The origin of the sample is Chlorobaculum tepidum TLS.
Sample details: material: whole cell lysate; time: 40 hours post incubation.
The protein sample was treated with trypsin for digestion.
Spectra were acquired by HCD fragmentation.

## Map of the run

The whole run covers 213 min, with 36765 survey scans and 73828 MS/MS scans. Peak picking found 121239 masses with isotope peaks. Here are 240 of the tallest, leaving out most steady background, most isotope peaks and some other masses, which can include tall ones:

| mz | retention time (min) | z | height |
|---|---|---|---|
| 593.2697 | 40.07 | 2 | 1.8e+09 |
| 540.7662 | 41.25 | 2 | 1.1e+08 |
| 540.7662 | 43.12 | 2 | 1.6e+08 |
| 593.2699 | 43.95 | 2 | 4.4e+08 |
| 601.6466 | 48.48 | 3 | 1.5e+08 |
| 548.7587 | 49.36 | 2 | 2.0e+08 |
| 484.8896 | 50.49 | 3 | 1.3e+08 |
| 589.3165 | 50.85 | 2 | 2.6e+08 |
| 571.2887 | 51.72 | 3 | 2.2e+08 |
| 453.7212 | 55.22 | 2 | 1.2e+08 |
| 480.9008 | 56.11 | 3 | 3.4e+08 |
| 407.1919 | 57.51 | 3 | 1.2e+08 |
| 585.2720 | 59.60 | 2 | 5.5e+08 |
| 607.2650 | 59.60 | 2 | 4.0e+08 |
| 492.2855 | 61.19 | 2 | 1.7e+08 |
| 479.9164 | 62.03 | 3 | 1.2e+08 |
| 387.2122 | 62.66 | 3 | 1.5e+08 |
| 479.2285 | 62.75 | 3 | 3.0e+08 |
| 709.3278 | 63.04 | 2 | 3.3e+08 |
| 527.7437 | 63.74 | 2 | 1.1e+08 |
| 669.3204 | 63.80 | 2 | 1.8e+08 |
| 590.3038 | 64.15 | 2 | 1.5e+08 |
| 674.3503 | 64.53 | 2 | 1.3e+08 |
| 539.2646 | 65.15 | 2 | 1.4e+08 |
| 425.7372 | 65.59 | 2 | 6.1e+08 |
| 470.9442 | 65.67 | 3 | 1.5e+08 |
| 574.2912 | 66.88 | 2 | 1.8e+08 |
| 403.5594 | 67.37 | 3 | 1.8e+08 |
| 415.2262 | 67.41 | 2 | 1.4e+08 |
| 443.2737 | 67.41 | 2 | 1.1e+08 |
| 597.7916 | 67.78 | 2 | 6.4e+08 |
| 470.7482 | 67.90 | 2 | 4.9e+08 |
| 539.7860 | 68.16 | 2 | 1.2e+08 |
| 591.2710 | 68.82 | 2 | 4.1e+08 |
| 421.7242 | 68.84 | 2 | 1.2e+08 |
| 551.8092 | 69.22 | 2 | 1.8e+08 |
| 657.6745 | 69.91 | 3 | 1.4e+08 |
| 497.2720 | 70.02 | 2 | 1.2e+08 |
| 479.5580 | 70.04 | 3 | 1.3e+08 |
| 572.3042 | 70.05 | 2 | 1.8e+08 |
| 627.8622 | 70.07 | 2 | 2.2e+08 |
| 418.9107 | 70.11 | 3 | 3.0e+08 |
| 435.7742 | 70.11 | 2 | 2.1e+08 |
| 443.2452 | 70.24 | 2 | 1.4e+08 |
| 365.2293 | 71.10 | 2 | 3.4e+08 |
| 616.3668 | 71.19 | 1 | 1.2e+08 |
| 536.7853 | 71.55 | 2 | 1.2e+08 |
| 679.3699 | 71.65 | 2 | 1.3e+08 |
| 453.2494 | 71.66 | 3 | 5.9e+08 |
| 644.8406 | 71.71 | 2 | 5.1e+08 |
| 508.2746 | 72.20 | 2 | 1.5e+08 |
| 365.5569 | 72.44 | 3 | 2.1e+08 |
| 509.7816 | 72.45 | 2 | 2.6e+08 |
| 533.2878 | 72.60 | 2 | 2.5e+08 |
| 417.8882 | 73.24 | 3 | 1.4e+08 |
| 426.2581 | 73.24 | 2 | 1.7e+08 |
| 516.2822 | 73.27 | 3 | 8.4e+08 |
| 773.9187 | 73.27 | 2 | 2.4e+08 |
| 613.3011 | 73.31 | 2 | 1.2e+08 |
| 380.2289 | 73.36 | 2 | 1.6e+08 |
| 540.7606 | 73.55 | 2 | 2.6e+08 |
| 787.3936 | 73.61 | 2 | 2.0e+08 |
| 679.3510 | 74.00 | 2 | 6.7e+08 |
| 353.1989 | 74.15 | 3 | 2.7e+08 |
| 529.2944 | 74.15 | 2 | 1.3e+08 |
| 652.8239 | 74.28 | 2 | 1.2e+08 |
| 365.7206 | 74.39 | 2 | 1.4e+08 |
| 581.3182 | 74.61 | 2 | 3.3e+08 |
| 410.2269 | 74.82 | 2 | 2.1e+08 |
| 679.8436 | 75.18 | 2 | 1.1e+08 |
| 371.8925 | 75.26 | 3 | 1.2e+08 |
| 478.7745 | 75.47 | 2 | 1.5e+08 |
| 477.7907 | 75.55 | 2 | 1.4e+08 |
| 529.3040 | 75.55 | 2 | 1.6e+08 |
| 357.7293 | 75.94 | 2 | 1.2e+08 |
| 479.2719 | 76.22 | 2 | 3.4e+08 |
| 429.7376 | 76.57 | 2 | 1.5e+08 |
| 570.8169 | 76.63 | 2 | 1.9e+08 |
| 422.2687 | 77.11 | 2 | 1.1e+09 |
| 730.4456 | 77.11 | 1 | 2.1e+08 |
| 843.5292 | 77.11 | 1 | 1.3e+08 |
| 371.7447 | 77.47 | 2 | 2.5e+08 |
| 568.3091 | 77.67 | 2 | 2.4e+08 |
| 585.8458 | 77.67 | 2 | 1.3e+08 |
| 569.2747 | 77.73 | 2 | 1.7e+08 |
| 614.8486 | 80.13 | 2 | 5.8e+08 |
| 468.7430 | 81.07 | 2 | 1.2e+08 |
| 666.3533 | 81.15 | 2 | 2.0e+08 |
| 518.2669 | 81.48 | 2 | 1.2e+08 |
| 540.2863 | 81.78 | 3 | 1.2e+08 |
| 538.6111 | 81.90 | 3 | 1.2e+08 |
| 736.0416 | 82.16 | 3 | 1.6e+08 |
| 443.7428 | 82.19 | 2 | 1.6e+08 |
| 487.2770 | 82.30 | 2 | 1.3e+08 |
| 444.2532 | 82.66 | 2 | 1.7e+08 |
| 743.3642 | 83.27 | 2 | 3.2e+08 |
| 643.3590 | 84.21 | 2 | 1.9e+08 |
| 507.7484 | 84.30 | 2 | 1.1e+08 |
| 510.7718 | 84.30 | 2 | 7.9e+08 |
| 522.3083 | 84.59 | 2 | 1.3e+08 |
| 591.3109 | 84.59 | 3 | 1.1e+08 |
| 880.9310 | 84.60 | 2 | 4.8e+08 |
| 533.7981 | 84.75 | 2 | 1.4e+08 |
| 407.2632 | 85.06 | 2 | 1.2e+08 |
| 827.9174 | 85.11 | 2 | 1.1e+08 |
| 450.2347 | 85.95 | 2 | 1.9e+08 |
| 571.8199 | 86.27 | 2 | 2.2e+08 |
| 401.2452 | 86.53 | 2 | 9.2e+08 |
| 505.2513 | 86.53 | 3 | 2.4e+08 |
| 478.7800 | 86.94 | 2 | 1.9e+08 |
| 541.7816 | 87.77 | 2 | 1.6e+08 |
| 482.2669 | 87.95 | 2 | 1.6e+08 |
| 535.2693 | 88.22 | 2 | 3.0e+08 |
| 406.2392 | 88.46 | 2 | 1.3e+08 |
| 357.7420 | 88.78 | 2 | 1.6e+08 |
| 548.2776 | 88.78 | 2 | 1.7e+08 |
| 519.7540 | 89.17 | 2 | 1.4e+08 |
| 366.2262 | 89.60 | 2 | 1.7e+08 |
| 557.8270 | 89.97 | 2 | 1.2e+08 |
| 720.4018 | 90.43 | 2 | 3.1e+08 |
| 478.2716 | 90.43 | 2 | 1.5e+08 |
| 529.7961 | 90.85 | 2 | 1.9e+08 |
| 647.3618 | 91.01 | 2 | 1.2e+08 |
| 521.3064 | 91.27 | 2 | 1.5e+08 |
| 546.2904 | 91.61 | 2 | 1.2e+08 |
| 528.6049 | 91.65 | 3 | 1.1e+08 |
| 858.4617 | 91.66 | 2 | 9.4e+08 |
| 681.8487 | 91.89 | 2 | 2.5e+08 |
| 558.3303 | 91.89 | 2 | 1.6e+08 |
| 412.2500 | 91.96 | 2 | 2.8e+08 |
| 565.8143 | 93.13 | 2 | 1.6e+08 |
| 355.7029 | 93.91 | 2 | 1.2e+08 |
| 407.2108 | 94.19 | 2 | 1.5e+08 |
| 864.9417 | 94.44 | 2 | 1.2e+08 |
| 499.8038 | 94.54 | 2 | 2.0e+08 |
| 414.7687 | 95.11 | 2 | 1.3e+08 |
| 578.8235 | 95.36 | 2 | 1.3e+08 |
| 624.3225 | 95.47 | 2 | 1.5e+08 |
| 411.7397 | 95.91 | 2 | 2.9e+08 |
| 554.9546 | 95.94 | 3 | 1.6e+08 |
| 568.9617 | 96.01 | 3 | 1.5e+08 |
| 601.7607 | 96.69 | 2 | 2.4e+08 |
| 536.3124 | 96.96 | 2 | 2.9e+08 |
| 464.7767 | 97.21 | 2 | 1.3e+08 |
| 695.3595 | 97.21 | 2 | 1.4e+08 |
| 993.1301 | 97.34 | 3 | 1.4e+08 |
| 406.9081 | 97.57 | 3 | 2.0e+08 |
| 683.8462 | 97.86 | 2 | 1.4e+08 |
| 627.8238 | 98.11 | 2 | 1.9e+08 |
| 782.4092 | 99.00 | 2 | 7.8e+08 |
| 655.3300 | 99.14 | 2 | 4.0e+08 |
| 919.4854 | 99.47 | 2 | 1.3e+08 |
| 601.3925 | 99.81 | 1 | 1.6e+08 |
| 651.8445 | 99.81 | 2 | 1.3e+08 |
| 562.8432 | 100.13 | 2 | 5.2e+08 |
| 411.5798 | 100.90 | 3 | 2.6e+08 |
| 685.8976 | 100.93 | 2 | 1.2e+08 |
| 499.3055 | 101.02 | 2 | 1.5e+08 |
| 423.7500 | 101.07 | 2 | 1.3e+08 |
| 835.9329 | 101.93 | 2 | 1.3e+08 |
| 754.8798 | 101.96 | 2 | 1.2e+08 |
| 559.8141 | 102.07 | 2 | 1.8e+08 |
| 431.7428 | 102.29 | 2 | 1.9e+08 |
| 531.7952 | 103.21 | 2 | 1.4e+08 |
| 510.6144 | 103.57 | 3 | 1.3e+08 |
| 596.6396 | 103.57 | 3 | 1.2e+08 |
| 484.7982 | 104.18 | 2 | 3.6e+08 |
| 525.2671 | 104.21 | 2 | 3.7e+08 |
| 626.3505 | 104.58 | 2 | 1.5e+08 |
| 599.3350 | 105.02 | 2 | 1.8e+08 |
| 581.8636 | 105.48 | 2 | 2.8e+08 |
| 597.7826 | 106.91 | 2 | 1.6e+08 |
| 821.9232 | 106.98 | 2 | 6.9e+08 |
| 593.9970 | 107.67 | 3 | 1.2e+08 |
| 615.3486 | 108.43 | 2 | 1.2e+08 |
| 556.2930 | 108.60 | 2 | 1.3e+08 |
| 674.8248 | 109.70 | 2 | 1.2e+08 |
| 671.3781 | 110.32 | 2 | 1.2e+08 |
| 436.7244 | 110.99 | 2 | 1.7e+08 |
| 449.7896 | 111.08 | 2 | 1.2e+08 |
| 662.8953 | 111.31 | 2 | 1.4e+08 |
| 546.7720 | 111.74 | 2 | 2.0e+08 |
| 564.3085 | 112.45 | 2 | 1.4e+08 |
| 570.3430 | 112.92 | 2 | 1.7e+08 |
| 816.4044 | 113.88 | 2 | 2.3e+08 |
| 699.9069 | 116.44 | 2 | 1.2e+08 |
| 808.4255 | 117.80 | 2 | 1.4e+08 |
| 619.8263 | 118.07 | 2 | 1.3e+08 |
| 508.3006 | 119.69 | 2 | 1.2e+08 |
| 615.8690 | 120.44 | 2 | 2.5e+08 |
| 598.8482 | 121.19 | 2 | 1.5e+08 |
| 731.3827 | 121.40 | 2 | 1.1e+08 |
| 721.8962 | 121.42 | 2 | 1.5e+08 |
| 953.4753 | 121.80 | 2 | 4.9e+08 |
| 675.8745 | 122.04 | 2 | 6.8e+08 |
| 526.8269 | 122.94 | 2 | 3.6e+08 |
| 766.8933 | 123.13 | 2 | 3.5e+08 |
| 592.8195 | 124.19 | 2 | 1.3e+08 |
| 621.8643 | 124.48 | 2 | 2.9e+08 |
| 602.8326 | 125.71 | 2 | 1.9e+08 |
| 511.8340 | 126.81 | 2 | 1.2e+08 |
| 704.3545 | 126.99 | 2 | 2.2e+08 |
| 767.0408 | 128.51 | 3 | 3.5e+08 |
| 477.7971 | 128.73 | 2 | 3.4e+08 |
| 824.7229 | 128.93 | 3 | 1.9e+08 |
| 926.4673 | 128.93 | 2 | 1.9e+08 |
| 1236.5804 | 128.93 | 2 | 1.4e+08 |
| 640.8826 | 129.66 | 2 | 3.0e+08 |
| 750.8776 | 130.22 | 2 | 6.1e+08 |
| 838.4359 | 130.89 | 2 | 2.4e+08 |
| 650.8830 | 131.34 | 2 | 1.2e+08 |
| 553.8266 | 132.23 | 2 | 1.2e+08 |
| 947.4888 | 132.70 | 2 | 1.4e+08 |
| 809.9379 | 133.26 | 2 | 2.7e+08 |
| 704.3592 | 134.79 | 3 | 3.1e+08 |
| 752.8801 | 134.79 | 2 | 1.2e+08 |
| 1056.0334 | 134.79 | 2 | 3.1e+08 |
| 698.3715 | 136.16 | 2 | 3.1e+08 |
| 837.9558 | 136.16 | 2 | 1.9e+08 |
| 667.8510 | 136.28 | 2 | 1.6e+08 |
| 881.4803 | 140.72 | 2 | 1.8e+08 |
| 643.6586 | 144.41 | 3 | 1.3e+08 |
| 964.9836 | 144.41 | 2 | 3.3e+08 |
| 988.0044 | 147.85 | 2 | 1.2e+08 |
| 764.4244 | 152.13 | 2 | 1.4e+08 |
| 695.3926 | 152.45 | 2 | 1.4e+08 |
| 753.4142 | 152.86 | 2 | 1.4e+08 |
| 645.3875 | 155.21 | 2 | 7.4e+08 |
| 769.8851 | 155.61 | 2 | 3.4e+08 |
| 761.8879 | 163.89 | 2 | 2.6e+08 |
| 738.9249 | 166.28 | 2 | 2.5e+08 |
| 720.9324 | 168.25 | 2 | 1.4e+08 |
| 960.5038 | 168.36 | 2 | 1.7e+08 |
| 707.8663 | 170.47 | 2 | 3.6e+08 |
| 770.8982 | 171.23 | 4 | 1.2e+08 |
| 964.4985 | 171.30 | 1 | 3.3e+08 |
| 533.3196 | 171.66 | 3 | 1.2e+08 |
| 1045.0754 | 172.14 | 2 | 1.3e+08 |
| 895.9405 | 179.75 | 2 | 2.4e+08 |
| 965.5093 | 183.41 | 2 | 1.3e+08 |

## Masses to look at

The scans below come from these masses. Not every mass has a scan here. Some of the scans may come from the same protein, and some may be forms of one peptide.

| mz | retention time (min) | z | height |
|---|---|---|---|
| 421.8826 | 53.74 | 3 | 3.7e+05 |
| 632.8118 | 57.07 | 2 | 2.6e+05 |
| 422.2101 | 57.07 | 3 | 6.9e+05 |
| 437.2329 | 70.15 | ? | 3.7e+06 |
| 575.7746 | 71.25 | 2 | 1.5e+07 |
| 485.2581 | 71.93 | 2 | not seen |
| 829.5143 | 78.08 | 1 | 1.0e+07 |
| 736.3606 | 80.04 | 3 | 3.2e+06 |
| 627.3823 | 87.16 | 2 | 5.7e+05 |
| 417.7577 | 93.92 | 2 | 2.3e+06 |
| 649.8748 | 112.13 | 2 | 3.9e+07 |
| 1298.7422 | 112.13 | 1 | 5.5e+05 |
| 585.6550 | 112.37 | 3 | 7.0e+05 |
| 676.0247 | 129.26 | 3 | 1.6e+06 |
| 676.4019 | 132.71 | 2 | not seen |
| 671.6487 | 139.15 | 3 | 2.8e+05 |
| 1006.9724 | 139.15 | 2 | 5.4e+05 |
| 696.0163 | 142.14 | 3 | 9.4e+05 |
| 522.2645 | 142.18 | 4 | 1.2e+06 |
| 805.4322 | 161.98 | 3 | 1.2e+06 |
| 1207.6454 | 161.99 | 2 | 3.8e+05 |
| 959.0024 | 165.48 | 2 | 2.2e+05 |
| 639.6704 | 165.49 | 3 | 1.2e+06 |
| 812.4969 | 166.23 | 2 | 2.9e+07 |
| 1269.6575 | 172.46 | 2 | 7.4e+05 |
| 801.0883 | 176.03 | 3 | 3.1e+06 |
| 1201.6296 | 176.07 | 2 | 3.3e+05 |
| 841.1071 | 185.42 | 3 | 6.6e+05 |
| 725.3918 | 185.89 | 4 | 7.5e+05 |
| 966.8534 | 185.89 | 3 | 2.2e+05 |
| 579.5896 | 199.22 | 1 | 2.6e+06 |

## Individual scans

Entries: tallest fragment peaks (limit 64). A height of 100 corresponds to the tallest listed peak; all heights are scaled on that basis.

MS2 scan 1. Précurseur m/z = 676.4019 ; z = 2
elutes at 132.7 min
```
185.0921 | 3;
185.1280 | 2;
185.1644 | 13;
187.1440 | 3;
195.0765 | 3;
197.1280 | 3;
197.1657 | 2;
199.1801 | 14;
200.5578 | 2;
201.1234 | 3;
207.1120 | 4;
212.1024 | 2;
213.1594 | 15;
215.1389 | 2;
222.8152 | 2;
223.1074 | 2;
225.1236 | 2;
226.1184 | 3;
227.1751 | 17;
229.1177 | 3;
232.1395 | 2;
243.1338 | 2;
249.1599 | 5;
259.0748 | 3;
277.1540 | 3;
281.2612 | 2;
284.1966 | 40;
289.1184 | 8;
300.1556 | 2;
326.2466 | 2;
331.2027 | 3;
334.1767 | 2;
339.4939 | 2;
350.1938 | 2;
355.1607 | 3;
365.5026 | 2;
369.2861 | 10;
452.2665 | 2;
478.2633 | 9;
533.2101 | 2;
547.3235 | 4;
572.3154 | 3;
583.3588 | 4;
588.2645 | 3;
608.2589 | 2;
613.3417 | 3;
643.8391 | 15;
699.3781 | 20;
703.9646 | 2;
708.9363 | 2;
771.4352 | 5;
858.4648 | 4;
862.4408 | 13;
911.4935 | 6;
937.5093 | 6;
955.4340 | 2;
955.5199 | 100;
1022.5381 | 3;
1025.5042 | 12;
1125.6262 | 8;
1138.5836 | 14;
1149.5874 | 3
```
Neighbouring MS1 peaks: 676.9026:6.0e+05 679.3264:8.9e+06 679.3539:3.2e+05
Ion assignments: 583.3588 y5; 771.4352 y7 +ST; 858.4648 y8 +S; 955.5199 y9 +P; 478.2633 y9++; 1125.6262 y11 +GI; 227.1751 b2 +LL; 284.1966 b3 +G; 937.5093 y9-H2O; 199.1801 a2; 185.0921 PS internal; 187.1440 LT-CO internal; 197.1280 LT-H2O internal; 215.1389 LT internal
Rank 1: LLGIPSSTPLTPR
Confidence: high, 99%
Lower-ranked matches: none close
From: Uncharacterized protein (CT0086, Q8KG82)
Apparently also in the isolation window: LVLYYPQEIGR (2+), giving 213.1594 b2; 232.1395 y2; 699.3781 y6; 862.4408 y7; 1025.5042 y8; 1138.5836 y9

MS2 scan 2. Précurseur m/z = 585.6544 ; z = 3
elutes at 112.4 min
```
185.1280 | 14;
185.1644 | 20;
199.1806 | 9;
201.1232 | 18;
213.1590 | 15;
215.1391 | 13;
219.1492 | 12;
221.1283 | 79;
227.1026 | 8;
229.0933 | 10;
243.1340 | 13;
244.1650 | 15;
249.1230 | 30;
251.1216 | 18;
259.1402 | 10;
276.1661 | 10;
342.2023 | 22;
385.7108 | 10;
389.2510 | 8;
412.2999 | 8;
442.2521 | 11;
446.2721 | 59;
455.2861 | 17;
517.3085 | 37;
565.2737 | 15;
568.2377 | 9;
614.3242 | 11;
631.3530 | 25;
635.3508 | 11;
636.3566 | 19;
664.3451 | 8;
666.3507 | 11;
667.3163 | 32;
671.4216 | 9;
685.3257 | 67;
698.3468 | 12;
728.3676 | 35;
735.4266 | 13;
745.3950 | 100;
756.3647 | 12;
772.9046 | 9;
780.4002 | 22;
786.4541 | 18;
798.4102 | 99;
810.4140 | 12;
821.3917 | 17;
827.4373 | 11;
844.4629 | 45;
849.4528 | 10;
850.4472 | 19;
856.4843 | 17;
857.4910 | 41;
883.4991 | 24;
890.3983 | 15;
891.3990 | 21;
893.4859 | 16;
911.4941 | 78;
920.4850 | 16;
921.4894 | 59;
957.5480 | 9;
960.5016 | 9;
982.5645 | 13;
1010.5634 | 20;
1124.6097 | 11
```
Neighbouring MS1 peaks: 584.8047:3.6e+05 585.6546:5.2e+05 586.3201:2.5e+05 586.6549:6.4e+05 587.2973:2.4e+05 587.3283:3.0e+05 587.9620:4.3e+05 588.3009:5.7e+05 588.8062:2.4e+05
Ion assignments: 276.1661 y2 +TR; 389.2510 y3 +I; 446.2721 y4 +G; 517.3085 y5 +A; 631.3530 y6 +N; 745.3950 y7 +N; 844.4629 y8 +V; 957.5480 y9 +L; 685.3257 b6; 798.4102 b7 +I; 911.4941 b8 +L; 1010.5634 b9 +V; 1124.6097 b10 +N; 259.1402 y2-NH3; 614.3242 y6-NH3; 728.3676 y7-NH3; 827.4373 y8-NH3; 667.3163 b6-H2O; 780.4002 b7-H2O; 893.4859 b8-H2O; 883.4991 a8; 982.5645 a9; 185.1644 LV-CO internal; 213.1590 LV internal; 215.1391 IT internal; 229.0933 NN internal; 342.2023 IDI internal; 455.2861 IDIL internal
Rank 1: ENGRIDILVNNAGITR
Confidence: high, 99%
Lower-ranked matches: none close
From: 3-oxoacyl-[acyl-carrier-protein] reductase (fabG, Q8KAP0)

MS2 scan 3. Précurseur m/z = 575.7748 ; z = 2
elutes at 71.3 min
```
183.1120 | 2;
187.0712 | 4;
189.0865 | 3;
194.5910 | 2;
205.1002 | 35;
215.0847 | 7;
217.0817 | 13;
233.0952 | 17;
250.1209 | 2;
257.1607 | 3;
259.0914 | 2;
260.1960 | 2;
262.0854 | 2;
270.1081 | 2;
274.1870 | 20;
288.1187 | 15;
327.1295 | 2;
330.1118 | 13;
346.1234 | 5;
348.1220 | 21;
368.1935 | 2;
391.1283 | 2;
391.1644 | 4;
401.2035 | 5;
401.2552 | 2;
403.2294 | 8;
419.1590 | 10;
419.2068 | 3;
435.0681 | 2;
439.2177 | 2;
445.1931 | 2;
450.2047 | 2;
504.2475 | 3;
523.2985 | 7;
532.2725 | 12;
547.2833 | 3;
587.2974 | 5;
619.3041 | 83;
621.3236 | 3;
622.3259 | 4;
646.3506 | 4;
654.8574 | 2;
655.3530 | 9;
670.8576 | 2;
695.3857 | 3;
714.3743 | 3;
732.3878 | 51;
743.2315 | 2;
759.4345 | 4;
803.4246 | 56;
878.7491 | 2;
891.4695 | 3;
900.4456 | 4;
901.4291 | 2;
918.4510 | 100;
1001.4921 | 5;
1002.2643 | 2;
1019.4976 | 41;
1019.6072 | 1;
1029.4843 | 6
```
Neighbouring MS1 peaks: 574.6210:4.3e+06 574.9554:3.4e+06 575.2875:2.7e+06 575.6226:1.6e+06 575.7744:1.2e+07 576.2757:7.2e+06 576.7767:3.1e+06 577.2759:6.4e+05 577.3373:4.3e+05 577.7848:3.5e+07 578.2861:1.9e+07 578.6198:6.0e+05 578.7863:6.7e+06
Ion assignments: 274.1870 y2 +VR; 403.2294 y3 +E; 532.2725 y4 +E; 619.3041 y5 +S; 732.3878 y6 +L; 803.4246 y7 +A; 918.4510 y8 +D; 1019.4976 y9 +T; 233.0952 b2 +MT; 348.1220 b3 +D; 419.1590 b4 +A; 257.1607 y2-NH3; 714.3743 y6-H2O; 900.4456 y8-H2O; 901.4291 y8-NH3; 1001.4921 y9-H2O; 215.0847 b2-H2O; 330.1118 b3-H2O; 205.1002 a2; 391.1644 a4; 187.0712 DA internal; 189.0865 TD-CO internal; 217.0817 TD internal; 259.0914 EE internal; 270.1081 TDA-H2O internal; 288.1187 TDA internal; 346.1234 SEE internal; 401.2035 TDAL internal; 445.1931 SEEV internal
Rank 1: MTDALSEEVR
Confidence: high, 99%
Lower-ranked matches: none close
From: 3-oxoacyl-[acyl-carrier-protein] reductase (fabG, Q8KAP0)
Apparently also in the isolation window: M(+15.99)NELVEAATR (2+), giving 262.0854 b2; 391.1283 b3; 547.2833 y5; 646.3506 y6; 759.4345 y7

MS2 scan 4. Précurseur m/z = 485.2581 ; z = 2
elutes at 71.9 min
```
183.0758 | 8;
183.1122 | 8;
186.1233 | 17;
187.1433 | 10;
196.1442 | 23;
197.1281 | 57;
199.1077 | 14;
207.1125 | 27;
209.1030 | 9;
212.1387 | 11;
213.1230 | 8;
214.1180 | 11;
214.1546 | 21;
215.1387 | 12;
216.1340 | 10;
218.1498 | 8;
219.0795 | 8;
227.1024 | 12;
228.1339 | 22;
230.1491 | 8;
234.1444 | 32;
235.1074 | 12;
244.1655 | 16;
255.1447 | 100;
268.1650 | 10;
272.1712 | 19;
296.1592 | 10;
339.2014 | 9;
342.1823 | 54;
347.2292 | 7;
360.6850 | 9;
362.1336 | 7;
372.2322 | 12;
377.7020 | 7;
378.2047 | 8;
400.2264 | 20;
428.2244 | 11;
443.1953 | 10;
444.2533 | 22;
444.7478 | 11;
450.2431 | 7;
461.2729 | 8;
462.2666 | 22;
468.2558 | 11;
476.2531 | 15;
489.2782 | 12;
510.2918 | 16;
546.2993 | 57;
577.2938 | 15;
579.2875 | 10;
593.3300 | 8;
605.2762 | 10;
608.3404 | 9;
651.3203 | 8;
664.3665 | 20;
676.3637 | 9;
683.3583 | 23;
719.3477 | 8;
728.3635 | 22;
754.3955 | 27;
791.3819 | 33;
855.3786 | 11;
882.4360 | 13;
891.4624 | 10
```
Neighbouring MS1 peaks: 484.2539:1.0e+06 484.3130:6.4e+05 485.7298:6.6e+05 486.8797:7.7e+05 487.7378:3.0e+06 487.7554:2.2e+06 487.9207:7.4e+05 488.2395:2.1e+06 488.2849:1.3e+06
Ion assignments: 234.1444 y2 +SK; 347.2292 y3 +L; 510.2918 y4 +Y; 728.3635 y6 +AM(+15.99); 216.1340 y2-H2O; 593.3300 y5-CH4SO; 664.3665 y6-CH4SO; 296.1592 b3-NH3; 443.1953 b4-NH3; 605.2762 b5-H2O; 719.3477 b6-NH3; 214.1546 a2; 476.2531 precursor-H2O++
Rank 1: QIAM(+15.99)YLSK
Confidence: fairly high, 90%
Lower-ranked matches: none close
From: Chromosomal replication initiator protein DnaA (dnaA, Q8KGG6)

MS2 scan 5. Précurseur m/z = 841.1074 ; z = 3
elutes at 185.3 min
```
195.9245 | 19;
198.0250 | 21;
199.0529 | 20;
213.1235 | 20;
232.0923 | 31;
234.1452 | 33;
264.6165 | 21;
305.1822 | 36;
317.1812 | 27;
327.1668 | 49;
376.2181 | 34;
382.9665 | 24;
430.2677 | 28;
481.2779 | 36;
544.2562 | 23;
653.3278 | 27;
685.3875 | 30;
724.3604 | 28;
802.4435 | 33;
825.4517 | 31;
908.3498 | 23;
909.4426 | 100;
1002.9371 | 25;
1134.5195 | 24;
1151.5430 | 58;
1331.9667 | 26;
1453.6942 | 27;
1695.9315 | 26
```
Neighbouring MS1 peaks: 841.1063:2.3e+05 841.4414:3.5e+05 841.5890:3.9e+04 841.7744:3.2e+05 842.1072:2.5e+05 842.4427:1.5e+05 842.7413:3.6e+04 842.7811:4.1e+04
Ion assignments: 234.1452 y2 +SK; 305.1822 y3 +A; 376.2181 y4 +A; 653.3278 y6 +NY; 327.1668 y6++; 724.3604 y7 +A; 909.4426 y9 +GQ; 1151.5430 y12 +GNA; 232.0923 b3 +SGS; 685.3875 b7; 1134.5195 y12-NH3; 825.4517 b9-H2O
Rank 1: SGSIINIASIIGLMGNAGQANYAASK
Confidence: fairly high, 90%
Lower-ranked matches: none close
From: 3-oxoacyl-[acyl-carrier-protein] reductase (fabG, Q8KAP0)

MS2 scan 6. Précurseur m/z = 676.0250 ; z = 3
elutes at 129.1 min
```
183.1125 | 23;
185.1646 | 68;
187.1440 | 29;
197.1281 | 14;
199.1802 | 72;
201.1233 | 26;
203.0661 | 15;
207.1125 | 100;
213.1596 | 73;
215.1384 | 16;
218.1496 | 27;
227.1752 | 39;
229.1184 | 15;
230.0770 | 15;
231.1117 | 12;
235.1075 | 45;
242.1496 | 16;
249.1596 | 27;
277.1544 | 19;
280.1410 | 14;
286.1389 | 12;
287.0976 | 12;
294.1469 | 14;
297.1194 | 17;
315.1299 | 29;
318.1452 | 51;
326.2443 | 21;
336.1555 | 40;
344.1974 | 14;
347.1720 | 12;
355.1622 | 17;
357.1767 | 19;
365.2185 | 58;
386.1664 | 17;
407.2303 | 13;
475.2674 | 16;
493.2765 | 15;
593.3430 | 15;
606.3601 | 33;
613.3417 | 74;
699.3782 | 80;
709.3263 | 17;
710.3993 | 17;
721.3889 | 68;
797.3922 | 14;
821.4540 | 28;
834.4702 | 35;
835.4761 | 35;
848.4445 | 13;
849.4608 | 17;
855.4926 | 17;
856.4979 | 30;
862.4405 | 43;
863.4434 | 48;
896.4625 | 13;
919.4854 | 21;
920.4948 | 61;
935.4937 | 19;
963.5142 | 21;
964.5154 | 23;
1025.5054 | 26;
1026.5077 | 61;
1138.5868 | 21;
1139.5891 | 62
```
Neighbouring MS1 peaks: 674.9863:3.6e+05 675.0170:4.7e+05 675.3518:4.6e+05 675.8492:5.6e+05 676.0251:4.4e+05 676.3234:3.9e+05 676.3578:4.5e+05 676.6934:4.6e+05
Ion assignments: 218.1496 y2 +AK; 365.2185 y3 +F; 183.1125 y3++; 493.2765 y4 +Q; 606.3601 y5 +L; 721.3889 y6 +D; 834.4702 y7 +I; 963.5142 y8 +E; 227.1752 b2 +LL; 593.3430 b6; 821.4540 b8 +LD; 935.4937 b9 +N; 201.1233 y2-NH3; 475.2674 y4-H2O; 199.1802 a2; 280.1410 AAH internal; 347.1720 QFA internal; 357.1767 DLQ internal; 835.4761 y7 iso1; 964.5154 y8 iso1
Rank 1: LLAAHSLDNQEIDLQFAK
Confidence: high, 99%
Lower-ranked matches: none close
From: Chromosomal replication initiator protein DnaA (dnaA, Q8KGG6)
Apparently also in the isolation window: LVLYYPQEIGR (2+), giving 213.1596 b2; 326.2443 b3; 699.3782 y6; 862.4405 y7; 1025.5054 y8; 1138.5868 y9

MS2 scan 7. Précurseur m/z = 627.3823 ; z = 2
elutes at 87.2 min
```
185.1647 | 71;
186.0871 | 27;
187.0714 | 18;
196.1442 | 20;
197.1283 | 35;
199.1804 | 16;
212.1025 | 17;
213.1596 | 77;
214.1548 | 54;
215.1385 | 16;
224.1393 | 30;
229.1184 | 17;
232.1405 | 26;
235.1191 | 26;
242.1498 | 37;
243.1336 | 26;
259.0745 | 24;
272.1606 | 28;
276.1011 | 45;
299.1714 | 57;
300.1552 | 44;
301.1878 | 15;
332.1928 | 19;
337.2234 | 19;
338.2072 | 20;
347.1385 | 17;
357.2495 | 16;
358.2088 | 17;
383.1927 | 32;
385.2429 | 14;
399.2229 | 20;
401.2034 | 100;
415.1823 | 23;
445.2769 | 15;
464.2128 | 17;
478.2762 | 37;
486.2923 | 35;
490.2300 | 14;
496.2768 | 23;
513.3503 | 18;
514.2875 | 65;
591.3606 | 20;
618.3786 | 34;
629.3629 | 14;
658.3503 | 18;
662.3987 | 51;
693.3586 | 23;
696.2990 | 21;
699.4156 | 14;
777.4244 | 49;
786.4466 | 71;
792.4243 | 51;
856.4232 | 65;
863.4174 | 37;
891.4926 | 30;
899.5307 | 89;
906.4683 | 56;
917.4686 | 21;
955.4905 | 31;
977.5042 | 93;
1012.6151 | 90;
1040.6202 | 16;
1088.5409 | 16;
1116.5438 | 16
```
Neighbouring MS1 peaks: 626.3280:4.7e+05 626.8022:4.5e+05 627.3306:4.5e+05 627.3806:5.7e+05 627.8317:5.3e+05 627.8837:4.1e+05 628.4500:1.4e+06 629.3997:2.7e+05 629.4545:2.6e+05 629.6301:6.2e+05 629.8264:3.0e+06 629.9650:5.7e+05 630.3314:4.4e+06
Ion assignments: 357.2495 y3 +PIK; 513.3503 y4 +R; 699.4156 y6 +AD; 786.4466 y7 +S; 899.5307 y8 +L; 1012.6151 y9 +I; 242.1498 b2 +QI; 224.1393 b2-H2O; 337.2234 b3-H2O; 338.2072 b3-NH3; 214.1548 a2; 618.3786 precursor-H2O++; 272.1606 LSA internal; 385.2429 ILSA internal
Rank 1: QIILSADRPIK
Confidence: high, 99%
Lower-ranked matches: none close
From: Chromosomal replication initiator protein DnaA (dnaA, Q8KGG6)
Apparently also in the isolation window: M(+15.99)QAEDAIFVGR (2+), giving 232.1405 y2; 276.1011 b2; 347.1385 b3; 478.2762 y4; 591.3606 y5; 662.3987 y6; 777.4244 y7; 906.4683 y8; 977.5042 y9

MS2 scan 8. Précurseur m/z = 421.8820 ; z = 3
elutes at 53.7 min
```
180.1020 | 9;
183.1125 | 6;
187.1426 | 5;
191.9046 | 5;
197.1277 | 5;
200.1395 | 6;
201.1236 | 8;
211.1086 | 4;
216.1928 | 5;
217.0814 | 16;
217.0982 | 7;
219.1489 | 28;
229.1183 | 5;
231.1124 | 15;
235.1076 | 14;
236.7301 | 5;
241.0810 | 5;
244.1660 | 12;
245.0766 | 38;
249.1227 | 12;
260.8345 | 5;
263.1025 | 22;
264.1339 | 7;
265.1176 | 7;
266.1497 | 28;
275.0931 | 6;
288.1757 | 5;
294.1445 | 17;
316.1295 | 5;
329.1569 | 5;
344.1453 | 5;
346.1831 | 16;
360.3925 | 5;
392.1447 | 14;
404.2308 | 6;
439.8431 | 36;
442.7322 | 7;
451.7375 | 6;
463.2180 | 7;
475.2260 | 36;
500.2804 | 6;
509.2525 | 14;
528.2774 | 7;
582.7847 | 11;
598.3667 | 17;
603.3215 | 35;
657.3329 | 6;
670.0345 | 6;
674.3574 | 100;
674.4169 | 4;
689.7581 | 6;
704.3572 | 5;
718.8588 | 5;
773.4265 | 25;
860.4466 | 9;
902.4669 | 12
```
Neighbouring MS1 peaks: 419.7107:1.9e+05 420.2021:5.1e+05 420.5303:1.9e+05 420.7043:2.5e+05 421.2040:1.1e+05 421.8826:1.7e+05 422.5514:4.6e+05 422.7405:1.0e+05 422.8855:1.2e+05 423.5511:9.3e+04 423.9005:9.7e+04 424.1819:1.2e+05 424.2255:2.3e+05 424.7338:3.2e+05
Ion assignments: 346.1831 y3 +NGR; 475.2260 y4 +E; 603.3215 y5 +K; 674.3574 y6 +A; 773.4265 y7 +V; 902.4669 y8 +E; 451.7375 y8++; 509.2525 y9++ +D; 582.7847 y10++ +F; 329.1569 y3-NH3; 657.3329 y6-NH3; 442.7322 y8-H2O++; 219.1489 a2; 200.1395 AK internal; 201.1236 EV-CO internal; 211.1086 EV-H2O internal; 217.0814 DE-CO internal; 229.1183 EV internal; 235.1076 FD-CO internal; 245.0766 DE internal; 263.1025 FD internal; 344.1453 DEV internal; 392.1447 FDE internal
Rank 1: VFDEVAKENGR
Confidence: high, 99%
Lower-ranked matches: none close
From: 3-oxoacyl-[acyl-carrier-protein] reductase (fabG, Q8KAP0)

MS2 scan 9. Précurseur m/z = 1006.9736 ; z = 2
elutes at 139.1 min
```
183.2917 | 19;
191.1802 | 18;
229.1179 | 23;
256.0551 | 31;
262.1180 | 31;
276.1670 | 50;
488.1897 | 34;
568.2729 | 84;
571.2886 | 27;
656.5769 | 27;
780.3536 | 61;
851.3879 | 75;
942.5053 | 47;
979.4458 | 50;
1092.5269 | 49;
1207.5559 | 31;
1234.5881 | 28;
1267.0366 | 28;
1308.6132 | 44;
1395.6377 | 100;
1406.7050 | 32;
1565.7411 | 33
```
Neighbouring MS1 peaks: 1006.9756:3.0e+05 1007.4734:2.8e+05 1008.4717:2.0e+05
Ion assignments: 276.1670 y2 +TR; 568.2729 y4 +YE; 780.3536 y6 +PD; 851.3879 y7 +A; 979.4458 y8 +Q; 1092.5269 y9 +I; 1207.5559 y10 +D; 1308.6132 y11 +T; 1395.6377 y12 +S; 1565.7411 y14 +GL; 262.1180 b2 +FN; 488.1897 b4-NH3; 229.1179 DI internal
Rank 1: FNWGLSTDIQAPDYETR
Confidence: high, 99%
Lower-ranked matches: none close
From: Chromosomal replication initiator protein DnaA (dnaA, Q8KGG6)

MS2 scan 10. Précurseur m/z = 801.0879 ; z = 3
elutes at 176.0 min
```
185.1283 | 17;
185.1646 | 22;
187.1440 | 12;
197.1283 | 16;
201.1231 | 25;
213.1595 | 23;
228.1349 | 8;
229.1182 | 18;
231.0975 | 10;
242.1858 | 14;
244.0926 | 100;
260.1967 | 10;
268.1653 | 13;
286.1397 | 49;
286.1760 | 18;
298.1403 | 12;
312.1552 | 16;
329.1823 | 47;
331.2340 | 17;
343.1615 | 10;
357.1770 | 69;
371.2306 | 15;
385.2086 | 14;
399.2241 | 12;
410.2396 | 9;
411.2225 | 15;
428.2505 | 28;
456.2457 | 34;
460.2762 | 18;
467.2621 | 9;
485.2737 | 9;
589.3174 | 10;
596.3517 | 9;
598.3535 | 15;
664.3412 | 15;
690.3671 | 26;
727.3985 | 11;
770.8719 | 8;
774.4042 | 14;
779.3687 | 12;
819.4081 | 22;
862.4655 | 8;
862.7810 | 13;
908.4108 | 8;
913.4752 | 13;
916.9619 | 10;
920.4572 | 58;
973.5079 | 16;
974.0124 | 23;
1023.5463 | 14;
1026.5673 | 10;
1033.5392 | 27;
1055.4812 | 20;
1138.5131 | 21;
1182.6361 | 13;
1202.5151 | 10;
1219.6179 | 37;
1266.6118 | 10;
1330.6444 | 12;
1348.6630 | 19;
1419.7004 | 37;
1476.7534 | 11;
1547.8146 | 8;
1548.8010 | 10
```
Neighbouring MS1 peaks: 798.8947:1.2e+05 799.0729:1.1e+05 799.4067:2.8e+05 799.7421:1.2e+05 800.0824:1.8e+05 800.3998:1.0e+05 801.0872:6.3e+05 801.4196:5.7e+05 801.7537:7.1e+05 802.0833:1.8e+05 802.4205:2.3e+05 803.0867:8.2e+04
Ion assignments: 260.1967 y2 +LK; 331.2340 y3 +A; 460.2762 y4 +E; 589.3174 y5 +E; 690.3671 y6 +T; 819.4081 y7 +E; 920.4572 y8 +T; 1033.5392 y9 +L; 1219.6179 y10 +W; 1348.6630 y11 +E; 1419.7004 y12 +A; 774.4042 y13++ +K; 916.9619 y16++ +GDI; 973.5079 y17++ +I; 244.0926 b3 +GAD; 357.1770 b4 +L; 456.2457 b5 +V; 1182.6361 b12; 242.1858 y2-H2O; 1330.6444 y11-H2O; 329.1823 a4; 428.2505 a5; 185.1283 AL internal; 185.1646 LV-CO internal; 201.1231 DL-CO internal; 213.1595 LV internal; 229.1182 DL internal; 231.0975 TE internal; 286.1397 IGD internal; 385.2086 VIGD internal; 399.2241 ADLV internal; 974.0124 y17++ iso1
Rank 1: GADLVIGDIKAEWLTETEEALK
Confidence: high, 99%
Lower-ranked matches: none close
From: 3-oxoacyl-[acyl-carrier-protein] reductase (fabG, Q8KAP0)

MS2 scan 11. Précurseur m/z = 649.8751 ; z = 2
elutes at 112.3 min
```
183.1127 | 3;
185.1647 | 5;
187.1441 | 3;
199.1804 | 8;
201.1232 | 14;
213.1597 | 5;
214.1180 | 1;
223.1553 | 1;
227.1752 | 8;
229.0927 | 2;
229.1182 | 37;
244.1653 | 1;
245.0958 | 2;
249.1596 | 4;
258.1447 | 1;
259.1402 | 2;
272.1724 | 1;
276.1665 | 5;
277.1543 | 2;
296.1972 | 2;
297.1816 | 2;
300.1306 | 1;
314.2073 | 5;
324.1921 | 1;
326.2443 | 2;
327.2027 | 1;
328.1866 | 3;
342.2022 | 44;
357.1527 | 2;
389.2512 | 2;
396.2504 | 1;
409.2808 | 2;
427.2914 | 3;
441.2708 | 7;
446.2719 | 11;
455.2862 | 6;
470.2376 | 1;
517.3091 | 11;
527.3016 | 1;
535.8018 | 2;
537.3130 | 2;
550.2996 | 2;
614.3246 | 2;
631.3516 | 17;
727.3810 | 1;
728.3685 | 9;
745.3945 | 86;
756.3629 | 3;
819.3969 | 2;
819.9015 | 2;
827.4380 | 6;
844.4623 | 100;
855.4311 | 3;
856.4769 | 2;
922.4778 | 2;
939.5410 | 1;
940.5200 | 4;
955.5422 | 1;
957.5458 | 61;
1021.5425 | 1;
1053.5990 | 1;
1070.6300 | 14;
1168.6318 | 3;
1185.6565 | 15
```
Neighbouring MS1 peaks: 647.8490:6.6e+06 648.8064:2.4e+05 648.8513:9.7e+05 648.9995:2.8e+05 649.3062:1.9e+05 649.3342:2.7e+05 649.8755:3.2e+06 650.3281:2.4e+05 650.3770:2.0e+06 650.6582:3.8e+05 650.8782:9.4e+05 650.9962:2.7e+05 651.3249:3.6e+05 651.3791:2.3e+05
Compared with scan 2, the neutral mass is about 456.21 Da lighter. Recurring here: scan 2's y2, y3, y4, y5, y6, y7, y8 and y9. Moved by the same mass: scan 2's b6 to 229.1182 (b2 here), b7 to 342.2022 (b3 here), b8 to 455.2862 (b4 here).
Ion assignments: 276.1665 y2 +TR; 389.2512 y3 +I; 446.2719 y4 +G; 517.3091 y5 +A; 631.3516 y6 +N; 745.3945 y7 +N; 844.4623 y8 +V; 957.5458 y9 +L; 1070.6300 y10 +I; 1185.6565 y11 +D; 229.1182 b2 +ID; 342.2022 b3 +I; 455.2862 b4 +L; 259.1402 y2-NH3; 614.3246 y6-NH3; 727.3810 y7-H2O; 728.3685 y7-NH3; 827.4380 y8-NH3; 939.5410 y9-H2O; 940.5200 y9-NH3; 1053.5990 y10-NH3; 527.3016 y10-NH3++; 1168.6318 y11-NH3; 324.1921 b3-H2O; 201.1232 a2; 314.2073 a3; 427.2914 a4; 185.1647 LV-CO internal; 199.1804 IL-CO internal; 213.1597 LV internal; 214.1180 VN internal; 227.1752 IL internal; 229.0927 NN internal; 300.1306 NNA internal; 326.2443 ILV internal; 327.2027 LVN internal; 357.1527 NNAG internal; 441.2708 DILV internal
Rank 1: IDILVNNAGITR
Confidence: high, 99%
Lower-ranked matches: none close
From: 3-oxoacyl-[acyl-carrier-protein] reductase (fabG, Q8KAP0)

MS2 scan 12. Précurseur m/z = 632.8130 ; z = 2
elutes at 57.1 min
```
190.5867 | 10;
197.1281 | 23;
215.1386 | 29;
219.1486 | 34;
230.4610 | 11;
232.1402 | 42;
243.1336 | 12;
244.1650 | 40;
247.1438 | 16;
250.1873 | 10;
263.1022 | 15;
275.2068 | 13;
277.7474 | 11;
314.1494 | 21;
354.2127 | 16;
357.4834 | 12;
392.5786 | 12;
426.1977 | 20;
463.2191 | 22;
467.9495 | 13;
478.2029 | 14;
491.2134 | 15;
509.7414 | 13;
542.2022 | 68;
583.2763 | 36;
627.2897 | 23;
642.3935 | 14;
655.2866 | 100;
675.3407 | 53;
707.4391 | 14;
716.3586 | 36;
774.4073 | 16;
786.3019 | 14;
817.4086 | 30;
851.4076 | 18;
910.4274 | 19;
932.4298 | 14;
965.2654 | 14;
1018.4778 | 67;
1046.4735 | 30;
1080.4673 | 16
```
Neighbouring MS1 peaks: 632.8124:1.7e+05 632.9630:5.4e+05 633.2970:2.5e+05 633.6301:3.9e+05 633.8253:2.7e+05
Compared with scan 8, this peptide measures about 0.99 Da heavier. Moved by the same mass, divided by the ion's charge: that scan's y6 to 675.3407, y7 to 774.4073, y9++ to 509.7414, y10++ to 583.2763.
Ion assignments: 232.1402 y2 +GR; 675.3407 y6; 774.4073 y7 +V; 1018.4778 y9 +DE; 509.7414 y9++; 583.2763 y10++ +F; 247.1438 b2 +VF; 491.2134 b4 +DE; 219.1486 a2; 463.2191 a4
Rank 1: VFDEVAKEN(+0.98)GR
Confidence: high, 98%
Lower-ranked matches: none close
From: 3-oxoacyl-[acyl-carrier-protein] reductase (fabG, Q8KAP0)

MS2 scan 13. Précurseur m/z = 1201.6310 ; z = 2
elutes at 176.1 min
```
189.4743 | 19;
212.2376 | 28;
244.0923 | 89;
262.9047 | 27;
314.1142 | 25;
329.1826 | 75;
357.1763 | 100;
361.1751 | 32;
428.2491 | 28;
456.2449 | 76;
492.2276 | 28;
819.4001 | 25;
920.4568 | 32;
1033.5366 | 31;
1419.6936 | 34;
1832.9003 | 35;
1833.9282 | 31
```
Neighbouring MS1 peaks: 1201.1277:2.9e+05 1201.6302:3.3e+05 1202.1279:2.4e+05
Ion assignments: 819.4001 y7; 920.4568 y8 +T; 1033.5366 y9 +L; 1419.6936 y12 +AEW; 1832.9003 y16; 244.0923 b3 +GAD; 357.1763 b4 +L; 456.2449 b5 +V; 329.1826 a4; 428.2491 a5
Rank 1: GADLVIGDIKAEWLTETEEALK selected as M+1
Confidence: fairly high, 90%
Lower-ranked matches: none close
From: 3-oxoacyl-[acyl-carrier-protein] reductase (fabG, Q8KAP0)

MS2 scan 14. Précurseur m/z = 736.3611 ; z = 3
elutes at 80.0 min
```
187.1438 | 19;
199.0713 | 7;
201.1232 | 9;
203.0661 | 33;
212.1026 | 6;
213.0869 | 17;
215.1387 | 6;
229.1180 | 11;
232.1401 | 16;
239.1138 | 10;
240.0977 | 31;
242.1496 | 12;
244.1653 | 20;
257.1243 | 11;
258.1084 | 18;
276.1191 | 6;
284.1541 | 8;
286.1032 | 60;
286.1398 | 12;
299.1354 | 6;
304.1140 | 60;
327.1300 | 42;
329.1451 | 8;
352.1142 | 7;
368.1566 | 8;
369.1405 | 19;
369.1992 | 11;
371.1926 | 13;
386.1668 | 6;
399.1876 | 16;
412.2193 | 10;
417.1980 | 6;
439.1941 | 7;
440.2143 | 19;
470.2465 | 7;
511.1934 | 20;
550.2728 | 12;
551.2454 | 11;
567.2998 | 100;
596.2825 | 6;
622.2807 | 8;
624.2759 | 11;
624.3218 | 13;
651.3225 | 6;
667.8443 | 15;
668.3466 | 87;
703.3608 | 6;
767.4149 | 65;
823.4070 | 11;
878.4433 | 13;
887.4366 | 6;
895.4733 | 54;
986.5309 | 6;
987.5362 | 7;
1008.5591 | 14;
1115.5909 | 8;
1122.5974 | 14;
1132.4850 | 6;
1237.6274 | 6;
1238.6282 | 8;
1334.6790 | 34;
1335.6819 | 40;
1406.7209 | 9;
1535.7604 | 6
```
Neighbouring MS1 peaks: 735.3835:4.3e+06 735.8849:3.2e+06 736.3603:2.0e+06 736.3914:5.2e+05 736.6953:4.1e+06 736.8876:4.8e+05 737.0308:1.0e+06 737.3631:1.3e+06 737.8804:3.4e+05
Ion assignments: 232.1401 y2 +GR; 369.1992 y3 +H; 470.2465 y4 +T; 567.2998 y5 +P; 284.1541 y5++; 668.3466 y6 +T; 767.4149 y7 +V; 895.4733 y8 +Q; 1008.5591 y9 +L; 1122.5974 y10 +N; 1237.6274 y11 +D; 1334.6790 y12 +P; 667.8443 y12++; 703.3608 y13++ +A; 203.0661 b2 +SD; 304.1140 b3 +T; 417.1980 b4 +I; 550.2728 y5-NH3; 651.3225 y6-NH3; 878.4433 y8-NH3; 823.4070 y15-NH3++; 887.4366 y16-NH3++; 286.1032 b3-H2O; 399.1876 b4-H2O; 276.1191 a3; 187.1438 TI-CO internal; 201.1232 VT internal; 213.0869 PD internal; 215.1387 TI internal; 239.1138 TH internal; 240.0977 QE-H2O internal; 242.1496 IQ internal; 257.1243 QQ internal; 258.1084 QE internal; 327.1300 PDN internal; 329.1451 QEA internal; 368.1566 QQE-H2O internal; 386.1668 QQE internal; 440.2143 PDNL internal; 1238.6282 y11 iso1; 1335.6819 y12 iso1
Rank 1: SDTIQQEAPDNLQVTPTHGR
Confidence: high, 99%
Lower-ranked matches: none close
From: Chromosomal replication initiator protein DnaA (dnaA, Q8KGG6)

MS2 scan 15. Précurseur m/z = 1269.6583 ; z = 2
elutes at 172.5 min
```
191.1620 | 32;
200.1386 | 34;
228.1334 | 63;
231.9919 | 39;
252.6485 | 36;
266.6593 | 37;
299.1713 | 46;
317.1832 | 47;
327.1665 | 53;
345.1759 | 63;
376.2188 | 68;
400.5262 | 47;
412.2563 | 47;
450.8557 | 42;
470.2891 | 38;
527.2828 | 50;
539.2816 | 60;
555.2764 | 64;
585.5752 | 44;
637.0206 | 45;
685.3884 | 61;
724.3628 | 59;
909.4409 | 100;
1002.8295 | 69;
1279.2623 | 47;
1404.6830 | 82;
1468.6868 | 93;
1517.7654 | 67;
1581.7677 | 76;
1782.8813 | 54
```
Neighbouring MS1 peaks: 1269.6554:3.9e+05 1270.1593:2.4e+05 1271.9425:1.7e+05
Ion assignments: 376.2188 y4; 539.2816 y5 +Y; 724.3628 y7 +AN; 909.4409 y9 +GQ; 1468.6868 y15; 1581.7677 y16 +I; 345.1759 b4; 685.3884 b7 +INI; 1404.6830 y15-CH4SO; 1517.7654 y16-CH4SO; 327.1665 b4-H2O; 555.2764 b6-NH3; 317.1832 a4; 200.1386 IN-CO internal; 228.1334 IN internal; 299.1713 NIA internal; 412.2563 INIA internal
Rank 1: SGSIINIASIIGLM(+15.99)GNAGQANYAASK selected as M+1
Confidence: fairly high, 90%
Lower-ranked matches: none close
From: 3-oxoacyl-[acyl-carrier-protein] reductase (fabG, Q8KAP0)

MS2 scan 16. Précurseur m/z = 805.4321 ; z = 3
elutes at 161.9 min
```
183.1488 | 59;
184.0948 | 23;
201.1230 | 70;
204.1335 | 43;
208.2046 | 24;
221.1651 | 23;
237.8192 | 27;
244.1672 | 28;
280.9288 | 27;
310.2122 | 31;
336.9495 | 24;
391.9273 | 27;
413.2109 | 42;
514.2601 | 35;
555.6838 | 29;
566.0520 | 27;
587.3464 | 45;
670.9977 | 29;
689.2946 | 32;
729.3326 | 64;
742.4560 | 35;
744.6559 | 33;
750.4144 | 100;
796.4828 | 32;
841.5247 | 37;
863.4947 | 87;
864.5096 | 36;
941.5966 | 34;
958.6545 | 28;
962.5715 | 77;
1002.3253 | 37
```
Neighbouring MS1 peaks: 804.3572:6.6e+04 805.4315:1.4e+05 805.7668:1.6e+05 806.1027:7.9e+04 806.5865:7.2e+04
Ion assignments: 204.1335 y2 +GK; 587.3464 y7; 750.4144 y8 +Y; 863.4947 y9 +I; 962.5715 y10 +V; 201.1230 b2 +SI; 514.2601 b5 +AQN; 244.1672 a3; 310.2122 PLV internal
Rank 1: SIAQNPGQNAFNPLVIYGGVGLGK
Confidence: fairly high, 90%
Lower-ranked matches: none close
From: Chromosomal replication initiator protein DnaA (dnaA, Q8KGG6)

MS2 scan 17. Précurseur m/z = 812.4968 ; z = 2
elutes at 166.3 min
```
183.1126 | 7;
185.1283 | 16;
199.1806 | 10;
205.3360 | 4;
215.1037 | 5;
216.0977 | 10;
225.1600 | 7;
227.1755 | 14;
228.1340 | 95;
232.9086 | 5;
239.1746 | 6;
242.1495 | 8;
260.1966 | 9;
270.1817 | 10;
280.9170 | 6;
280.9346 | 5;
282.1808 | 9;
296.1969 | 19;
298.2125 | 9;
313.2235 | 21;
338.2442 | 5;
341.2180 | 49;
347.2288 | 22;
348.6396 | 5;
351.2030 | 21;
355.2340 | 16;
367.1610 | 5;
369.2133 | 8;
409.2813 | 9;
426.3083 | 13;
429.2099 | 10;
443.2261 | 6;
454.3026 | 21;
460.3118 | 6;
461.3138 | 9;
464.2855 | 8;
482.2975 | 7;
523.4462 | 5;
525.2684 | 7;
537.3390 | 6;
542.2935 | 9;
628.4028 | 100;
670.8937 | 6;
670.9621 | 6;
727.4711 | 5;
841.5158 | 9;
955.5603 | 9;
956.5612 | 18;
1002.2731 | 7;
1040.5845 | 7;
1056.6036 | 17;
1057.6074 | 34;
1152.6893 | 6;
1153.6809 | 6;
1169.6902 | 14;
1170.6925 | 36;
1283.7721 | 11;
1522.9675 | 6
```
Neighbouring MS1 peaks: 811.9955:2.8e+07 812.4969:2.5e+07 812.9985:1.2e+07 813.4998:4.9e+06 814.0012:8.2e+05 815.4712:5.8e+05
Ion assignments: 260.1966 y2 +LK; 347.2288 y3 +S; 460.3118 y4 +L; 628.4028 y6 +PA; 727.4711 y7 +V; 841.5158 y8 +N; 955.5603 y9 +N; 1056.6036 y10 +T; 1169.6902 y11 +L; 228.1340 b3 +GVA; 341.2180 b4 +L; 454.3026 b5 +L; 313.2235 a4; 426.3083 a5; 185.1283 AL internal; 199.1806 LL-CO internal; 216.0977 TN internal; 227.1755 LL internal; 282.1808 PAL internal; 298.2125 ALL internal; 369.2133 PALS internal; 429.2099 TNNV internal; 443.2261 LTNN internal; 482.2975 PALSL internal; 956.5612 y9 iso1; 1057.6074 y10 iso1; 1170.6925 y11 iso1
Rank 1: GVALLLTNNVPALSLK selected as M+1
Confidence: fairly high, 90%
Lower-ranked matches: none close
From: Alcohol dehydrogenase, iron-containing (CT1152, Q8KDA2)

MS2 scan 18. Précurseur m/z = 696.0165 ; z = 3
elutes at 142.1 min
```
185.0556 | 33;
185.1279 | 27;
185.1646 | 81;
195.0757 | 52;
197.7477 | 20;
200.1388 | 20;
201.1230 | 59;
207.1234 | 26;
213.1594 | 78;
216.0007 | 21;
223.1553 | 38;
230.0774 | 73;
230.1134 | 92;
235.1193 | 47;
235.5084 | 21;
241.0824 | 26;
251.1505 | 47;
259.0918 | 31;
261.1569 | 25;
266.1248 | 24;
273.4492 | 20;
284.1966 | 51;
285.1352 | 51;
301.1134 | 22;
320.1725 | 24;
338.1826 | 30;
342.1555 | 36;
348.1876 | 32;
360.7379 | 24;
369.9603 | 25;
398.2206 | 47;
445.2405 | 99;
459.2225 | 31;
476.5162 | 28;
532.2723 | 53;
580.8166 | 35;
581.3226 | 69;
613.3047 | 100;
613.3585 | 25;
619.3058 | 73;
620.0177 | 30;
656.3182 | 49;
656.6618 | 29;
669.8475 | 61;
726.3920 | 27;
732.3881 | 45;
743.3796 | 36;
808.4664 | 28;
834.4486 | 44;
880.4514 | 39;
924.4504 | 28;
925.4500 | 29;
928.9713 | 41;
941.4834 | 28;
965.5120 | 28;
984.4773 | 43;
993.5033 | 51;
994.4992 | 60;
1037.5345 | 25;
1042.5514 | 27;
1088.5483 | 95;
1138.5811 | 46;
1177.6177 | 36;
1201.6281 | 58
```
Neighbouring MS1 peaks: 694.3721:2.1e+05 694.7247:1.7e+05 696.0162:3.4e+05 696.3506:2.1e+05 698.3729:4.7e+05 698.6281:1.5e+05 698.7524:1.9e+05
Ion assignments: 261.1569 y2 +NK; 348.1876 y3 +S; 613.3047 y5 +HQ; 726.3920 y6 +L; 941.4834 y8 +NT; 1088.5483 y9 +F; 1201.6281 y10 +I; 669.8475 y11++ +H; 743.3796 y12++ +F; 928.9713 y15++ +EEI; 230.1134 b2 +TQ; 459.2225 y4-NH3; 924.4504 y8-NH3; 984.4773 y16-NH3++; 398.2206 IFH internal; 925.4500 y8-NH3 iso1
Rank 1: TQEEIFHIFNTLHQSNK
Confidence: high, 99%
Lower-ranked matches: none close
From: Chromosomal replication initiator protein DnaA (dnaA, Q8KGG6)

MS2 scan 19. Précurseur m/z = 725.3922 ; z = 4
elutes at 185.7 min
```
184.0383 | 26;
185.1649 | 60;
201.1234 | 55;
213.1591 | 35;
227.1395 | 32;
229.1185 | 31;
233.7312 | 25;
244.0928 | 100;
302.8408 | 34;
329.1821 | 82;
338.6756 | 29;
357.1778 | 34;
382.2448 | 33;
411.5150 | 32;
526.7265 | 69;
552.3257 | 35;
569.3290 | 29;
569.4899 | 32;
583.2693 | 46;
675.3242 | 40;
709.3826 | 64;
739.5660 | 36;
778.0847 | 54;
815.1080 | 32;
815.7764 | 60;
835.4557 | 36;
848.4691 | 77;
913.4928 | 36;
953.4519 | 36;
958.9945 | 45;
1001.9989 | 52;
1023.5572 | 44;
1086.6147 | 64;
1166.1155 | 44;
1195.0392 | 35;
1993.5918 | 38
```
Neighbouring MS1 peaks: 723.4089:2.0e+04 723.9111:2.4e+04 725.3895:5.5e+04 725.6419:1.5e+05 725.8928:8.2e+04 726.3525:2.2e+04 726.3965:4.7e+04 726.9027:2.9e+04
Against scan 10, the neutral mass is about 497.30 Da heavier. Recurring here: that scan's b3 and b4. Moved by the same mass: scan 10's y5 to 1086.6147 (y10 here).
Ion assignments: 1086.6147 y10; 709.3826 y13++ +TET; 958.9945 y17++; 815.1080 y22+++; 244.0928 b3 +GAD; 357.1778 b4 +L; 569.3290 b6 +VI; 201.1234 y2-NH3; 329.1821 a4
Rank 1: GADLVIGDIKAEWLTETEEALKQLGAK
Confidence: fairly high, 90%
Lower-ranked matches: none close
From: 3-oxoacyl-[acyl-carrier-protein] reductase (fabG, Q8KAP0)

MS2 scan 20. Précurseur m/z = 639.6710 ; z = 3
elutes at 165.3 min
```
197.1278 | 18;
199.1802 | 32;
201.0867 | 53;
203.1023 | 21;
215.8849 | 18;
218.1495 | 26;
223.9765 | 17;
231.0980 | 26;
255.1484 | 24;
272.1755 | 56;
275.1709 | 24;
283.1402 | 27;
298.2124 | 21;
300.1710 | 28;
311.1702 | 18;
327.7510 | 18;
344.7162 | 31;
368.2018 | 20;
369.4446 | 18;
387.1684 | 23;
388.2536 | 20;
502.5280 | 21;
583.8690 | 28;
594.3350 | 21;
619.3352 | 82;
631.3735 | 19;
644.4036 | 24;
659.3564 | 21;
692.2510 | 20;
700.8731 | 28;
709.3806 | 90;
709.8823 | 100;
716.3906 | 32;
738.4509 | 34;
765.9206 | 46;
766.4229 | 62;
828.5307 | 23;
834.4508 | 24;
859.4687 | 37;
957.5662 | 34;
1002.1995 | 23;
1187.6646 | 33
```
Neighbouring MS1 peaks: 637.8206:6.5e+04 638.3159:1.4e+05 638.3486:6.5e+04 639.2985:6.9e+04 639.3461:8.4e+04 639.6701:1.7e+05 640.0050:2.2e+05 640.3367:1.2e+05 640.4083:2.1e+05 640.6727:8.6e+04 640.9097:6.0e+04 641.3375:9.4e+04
Ion assignments: 218.1495 y2 +AK; 275.1709 y3 +G; 388.2536 y4 +L; 644.4036 y6 +KQ; 828.5307 y8 +AL; 957.5662 y9 +E; 1187.6646 y11 +TE; 594.3350 y11++; 709.3806 y13++ +TE; 765.9206 y14++ +L; 201.0867 b2 +AE; 387.1684 b3 +W; 700.8731 y13-NH3++; 709.8823 y13++ iso1; 766.4229 y14++ iso1
Rank 1: AEWLTETEEALKQLGAK
Confidence: high, 99%
Lower-ranked matches: none close
From: 3-oxoacyl-[acyl-carrier-protein] reductase (fabG, Q8KAP0)

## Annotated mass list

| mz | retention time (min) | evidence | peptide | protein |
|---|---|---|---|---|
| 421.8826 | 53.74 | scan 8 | VFDEVAKENGR | fabG |
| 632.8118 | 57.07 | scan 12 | VFDEVAKEN(+0.98)GR | fabG |
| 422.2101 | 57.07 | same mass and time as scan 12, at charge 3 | VFDEVAKEN(+0.98)GR | fabG |
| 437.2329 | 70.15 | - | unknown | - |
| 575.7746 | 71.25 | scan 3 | MTDALSEEVR | fabG |
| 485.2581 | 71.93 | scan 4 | QIAM(+15.99)YLSK | dnaA |
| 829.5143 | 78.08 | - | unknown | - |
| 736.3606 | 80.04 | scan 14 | SDTIQQEAPDNLQVTPTHGR | dnaA |
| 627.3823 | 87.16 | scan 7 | QIILSADRPIK | dnaA |
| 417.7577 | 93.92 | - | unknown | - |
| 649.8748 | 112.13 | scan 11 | IDILVNNAGITR | fabG |
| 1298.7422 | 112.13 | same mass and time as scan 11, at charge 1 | IDILVNNAGITR | fabG |
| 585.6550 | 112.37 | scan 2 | ENGRIDILVNNAGITR | fabG |
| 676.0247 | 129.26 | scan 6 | LLAAHSLDNQEIDLQFAK | dnaA |
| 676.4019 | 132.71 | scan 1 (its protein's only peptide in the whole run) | LLGIPSSTPLTPR | Uncharacterized protein (Q8KG82) (rests on one peptide) |
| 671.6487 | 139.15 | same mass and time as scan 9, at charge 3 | FNWGLSTDIQAPDYETR | dnaA |
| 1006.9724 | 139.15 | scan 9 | FNWGLSTDIQAPDYETR | dnaA |
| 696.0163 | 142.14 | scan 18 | TQEEIFHIFNTLHQSNK | dnaA |
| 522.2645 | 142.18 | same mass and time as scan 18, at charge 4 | TQEEIFHIFNTLHQSNK | dnaA |
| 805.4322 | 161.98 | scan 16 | SIAQNPGQNAFNPLVIYGGVGLGK | dnaA |
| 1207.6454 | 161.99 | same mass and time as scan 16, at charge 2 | SIAQNPGQNAFNPLVIYGGVGLGK | dnaA |
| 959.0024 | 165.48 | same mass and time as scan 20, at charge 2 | AEWLTETEEALKQLGAK | fabG |
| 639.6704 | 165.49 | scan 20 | AEWLTETEEALKQLGAK | fabG |
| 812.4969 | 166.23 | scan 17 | GVALLLTNNVPALSLK selected as M+1 | Alcohol dehydrogenase, iron-containing (Q8KDA2) |
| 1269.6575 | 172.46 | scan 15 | SGSIINIASIIGLM(+15.99)GNAGQANYAASK selected as M+1 | fabG |
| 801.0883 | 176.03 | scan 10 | GADLVIGDIKAEWLTETEEALK | fabG |
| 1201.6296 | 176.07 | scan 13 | GADLVIGDIKAEWLTETEEALK selected as M+1 | fabG |
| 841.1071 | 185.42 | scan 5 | SGSIINIASIIGLMGNAGQANYAASK | fabG |
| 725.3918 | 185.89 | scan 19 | GADLVIGDIKAEWLTETEEALKQLGAK | fabG |
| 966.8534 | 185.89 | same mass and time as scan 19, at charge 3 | GADLVIGDIKAEWLTETEEALKQLGAK | fabG |
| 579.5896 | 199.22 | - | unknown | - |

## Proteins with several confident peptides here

- Scans 2, 3, 5, 8, 10, 11, 12, 13, 15, 19 and 20: 8 peptides of 3-oxoacyl-[acyl-carrier-protein] reductase (fabG, Q8KAP0). These scans cover residues 28-54, 71-93, 132-157 and 190-199 of its 245 residues.
- Scans 4, 6, 7, 9, 14, 16 and 18: 7 peptides of Chromosomal replication initiator protein DnaA (dnaA, Q8KGG6). These scans cover residues 2-21, 178-201, 269-296, 309-325, 366-383 and 431-438 of its 493 residues.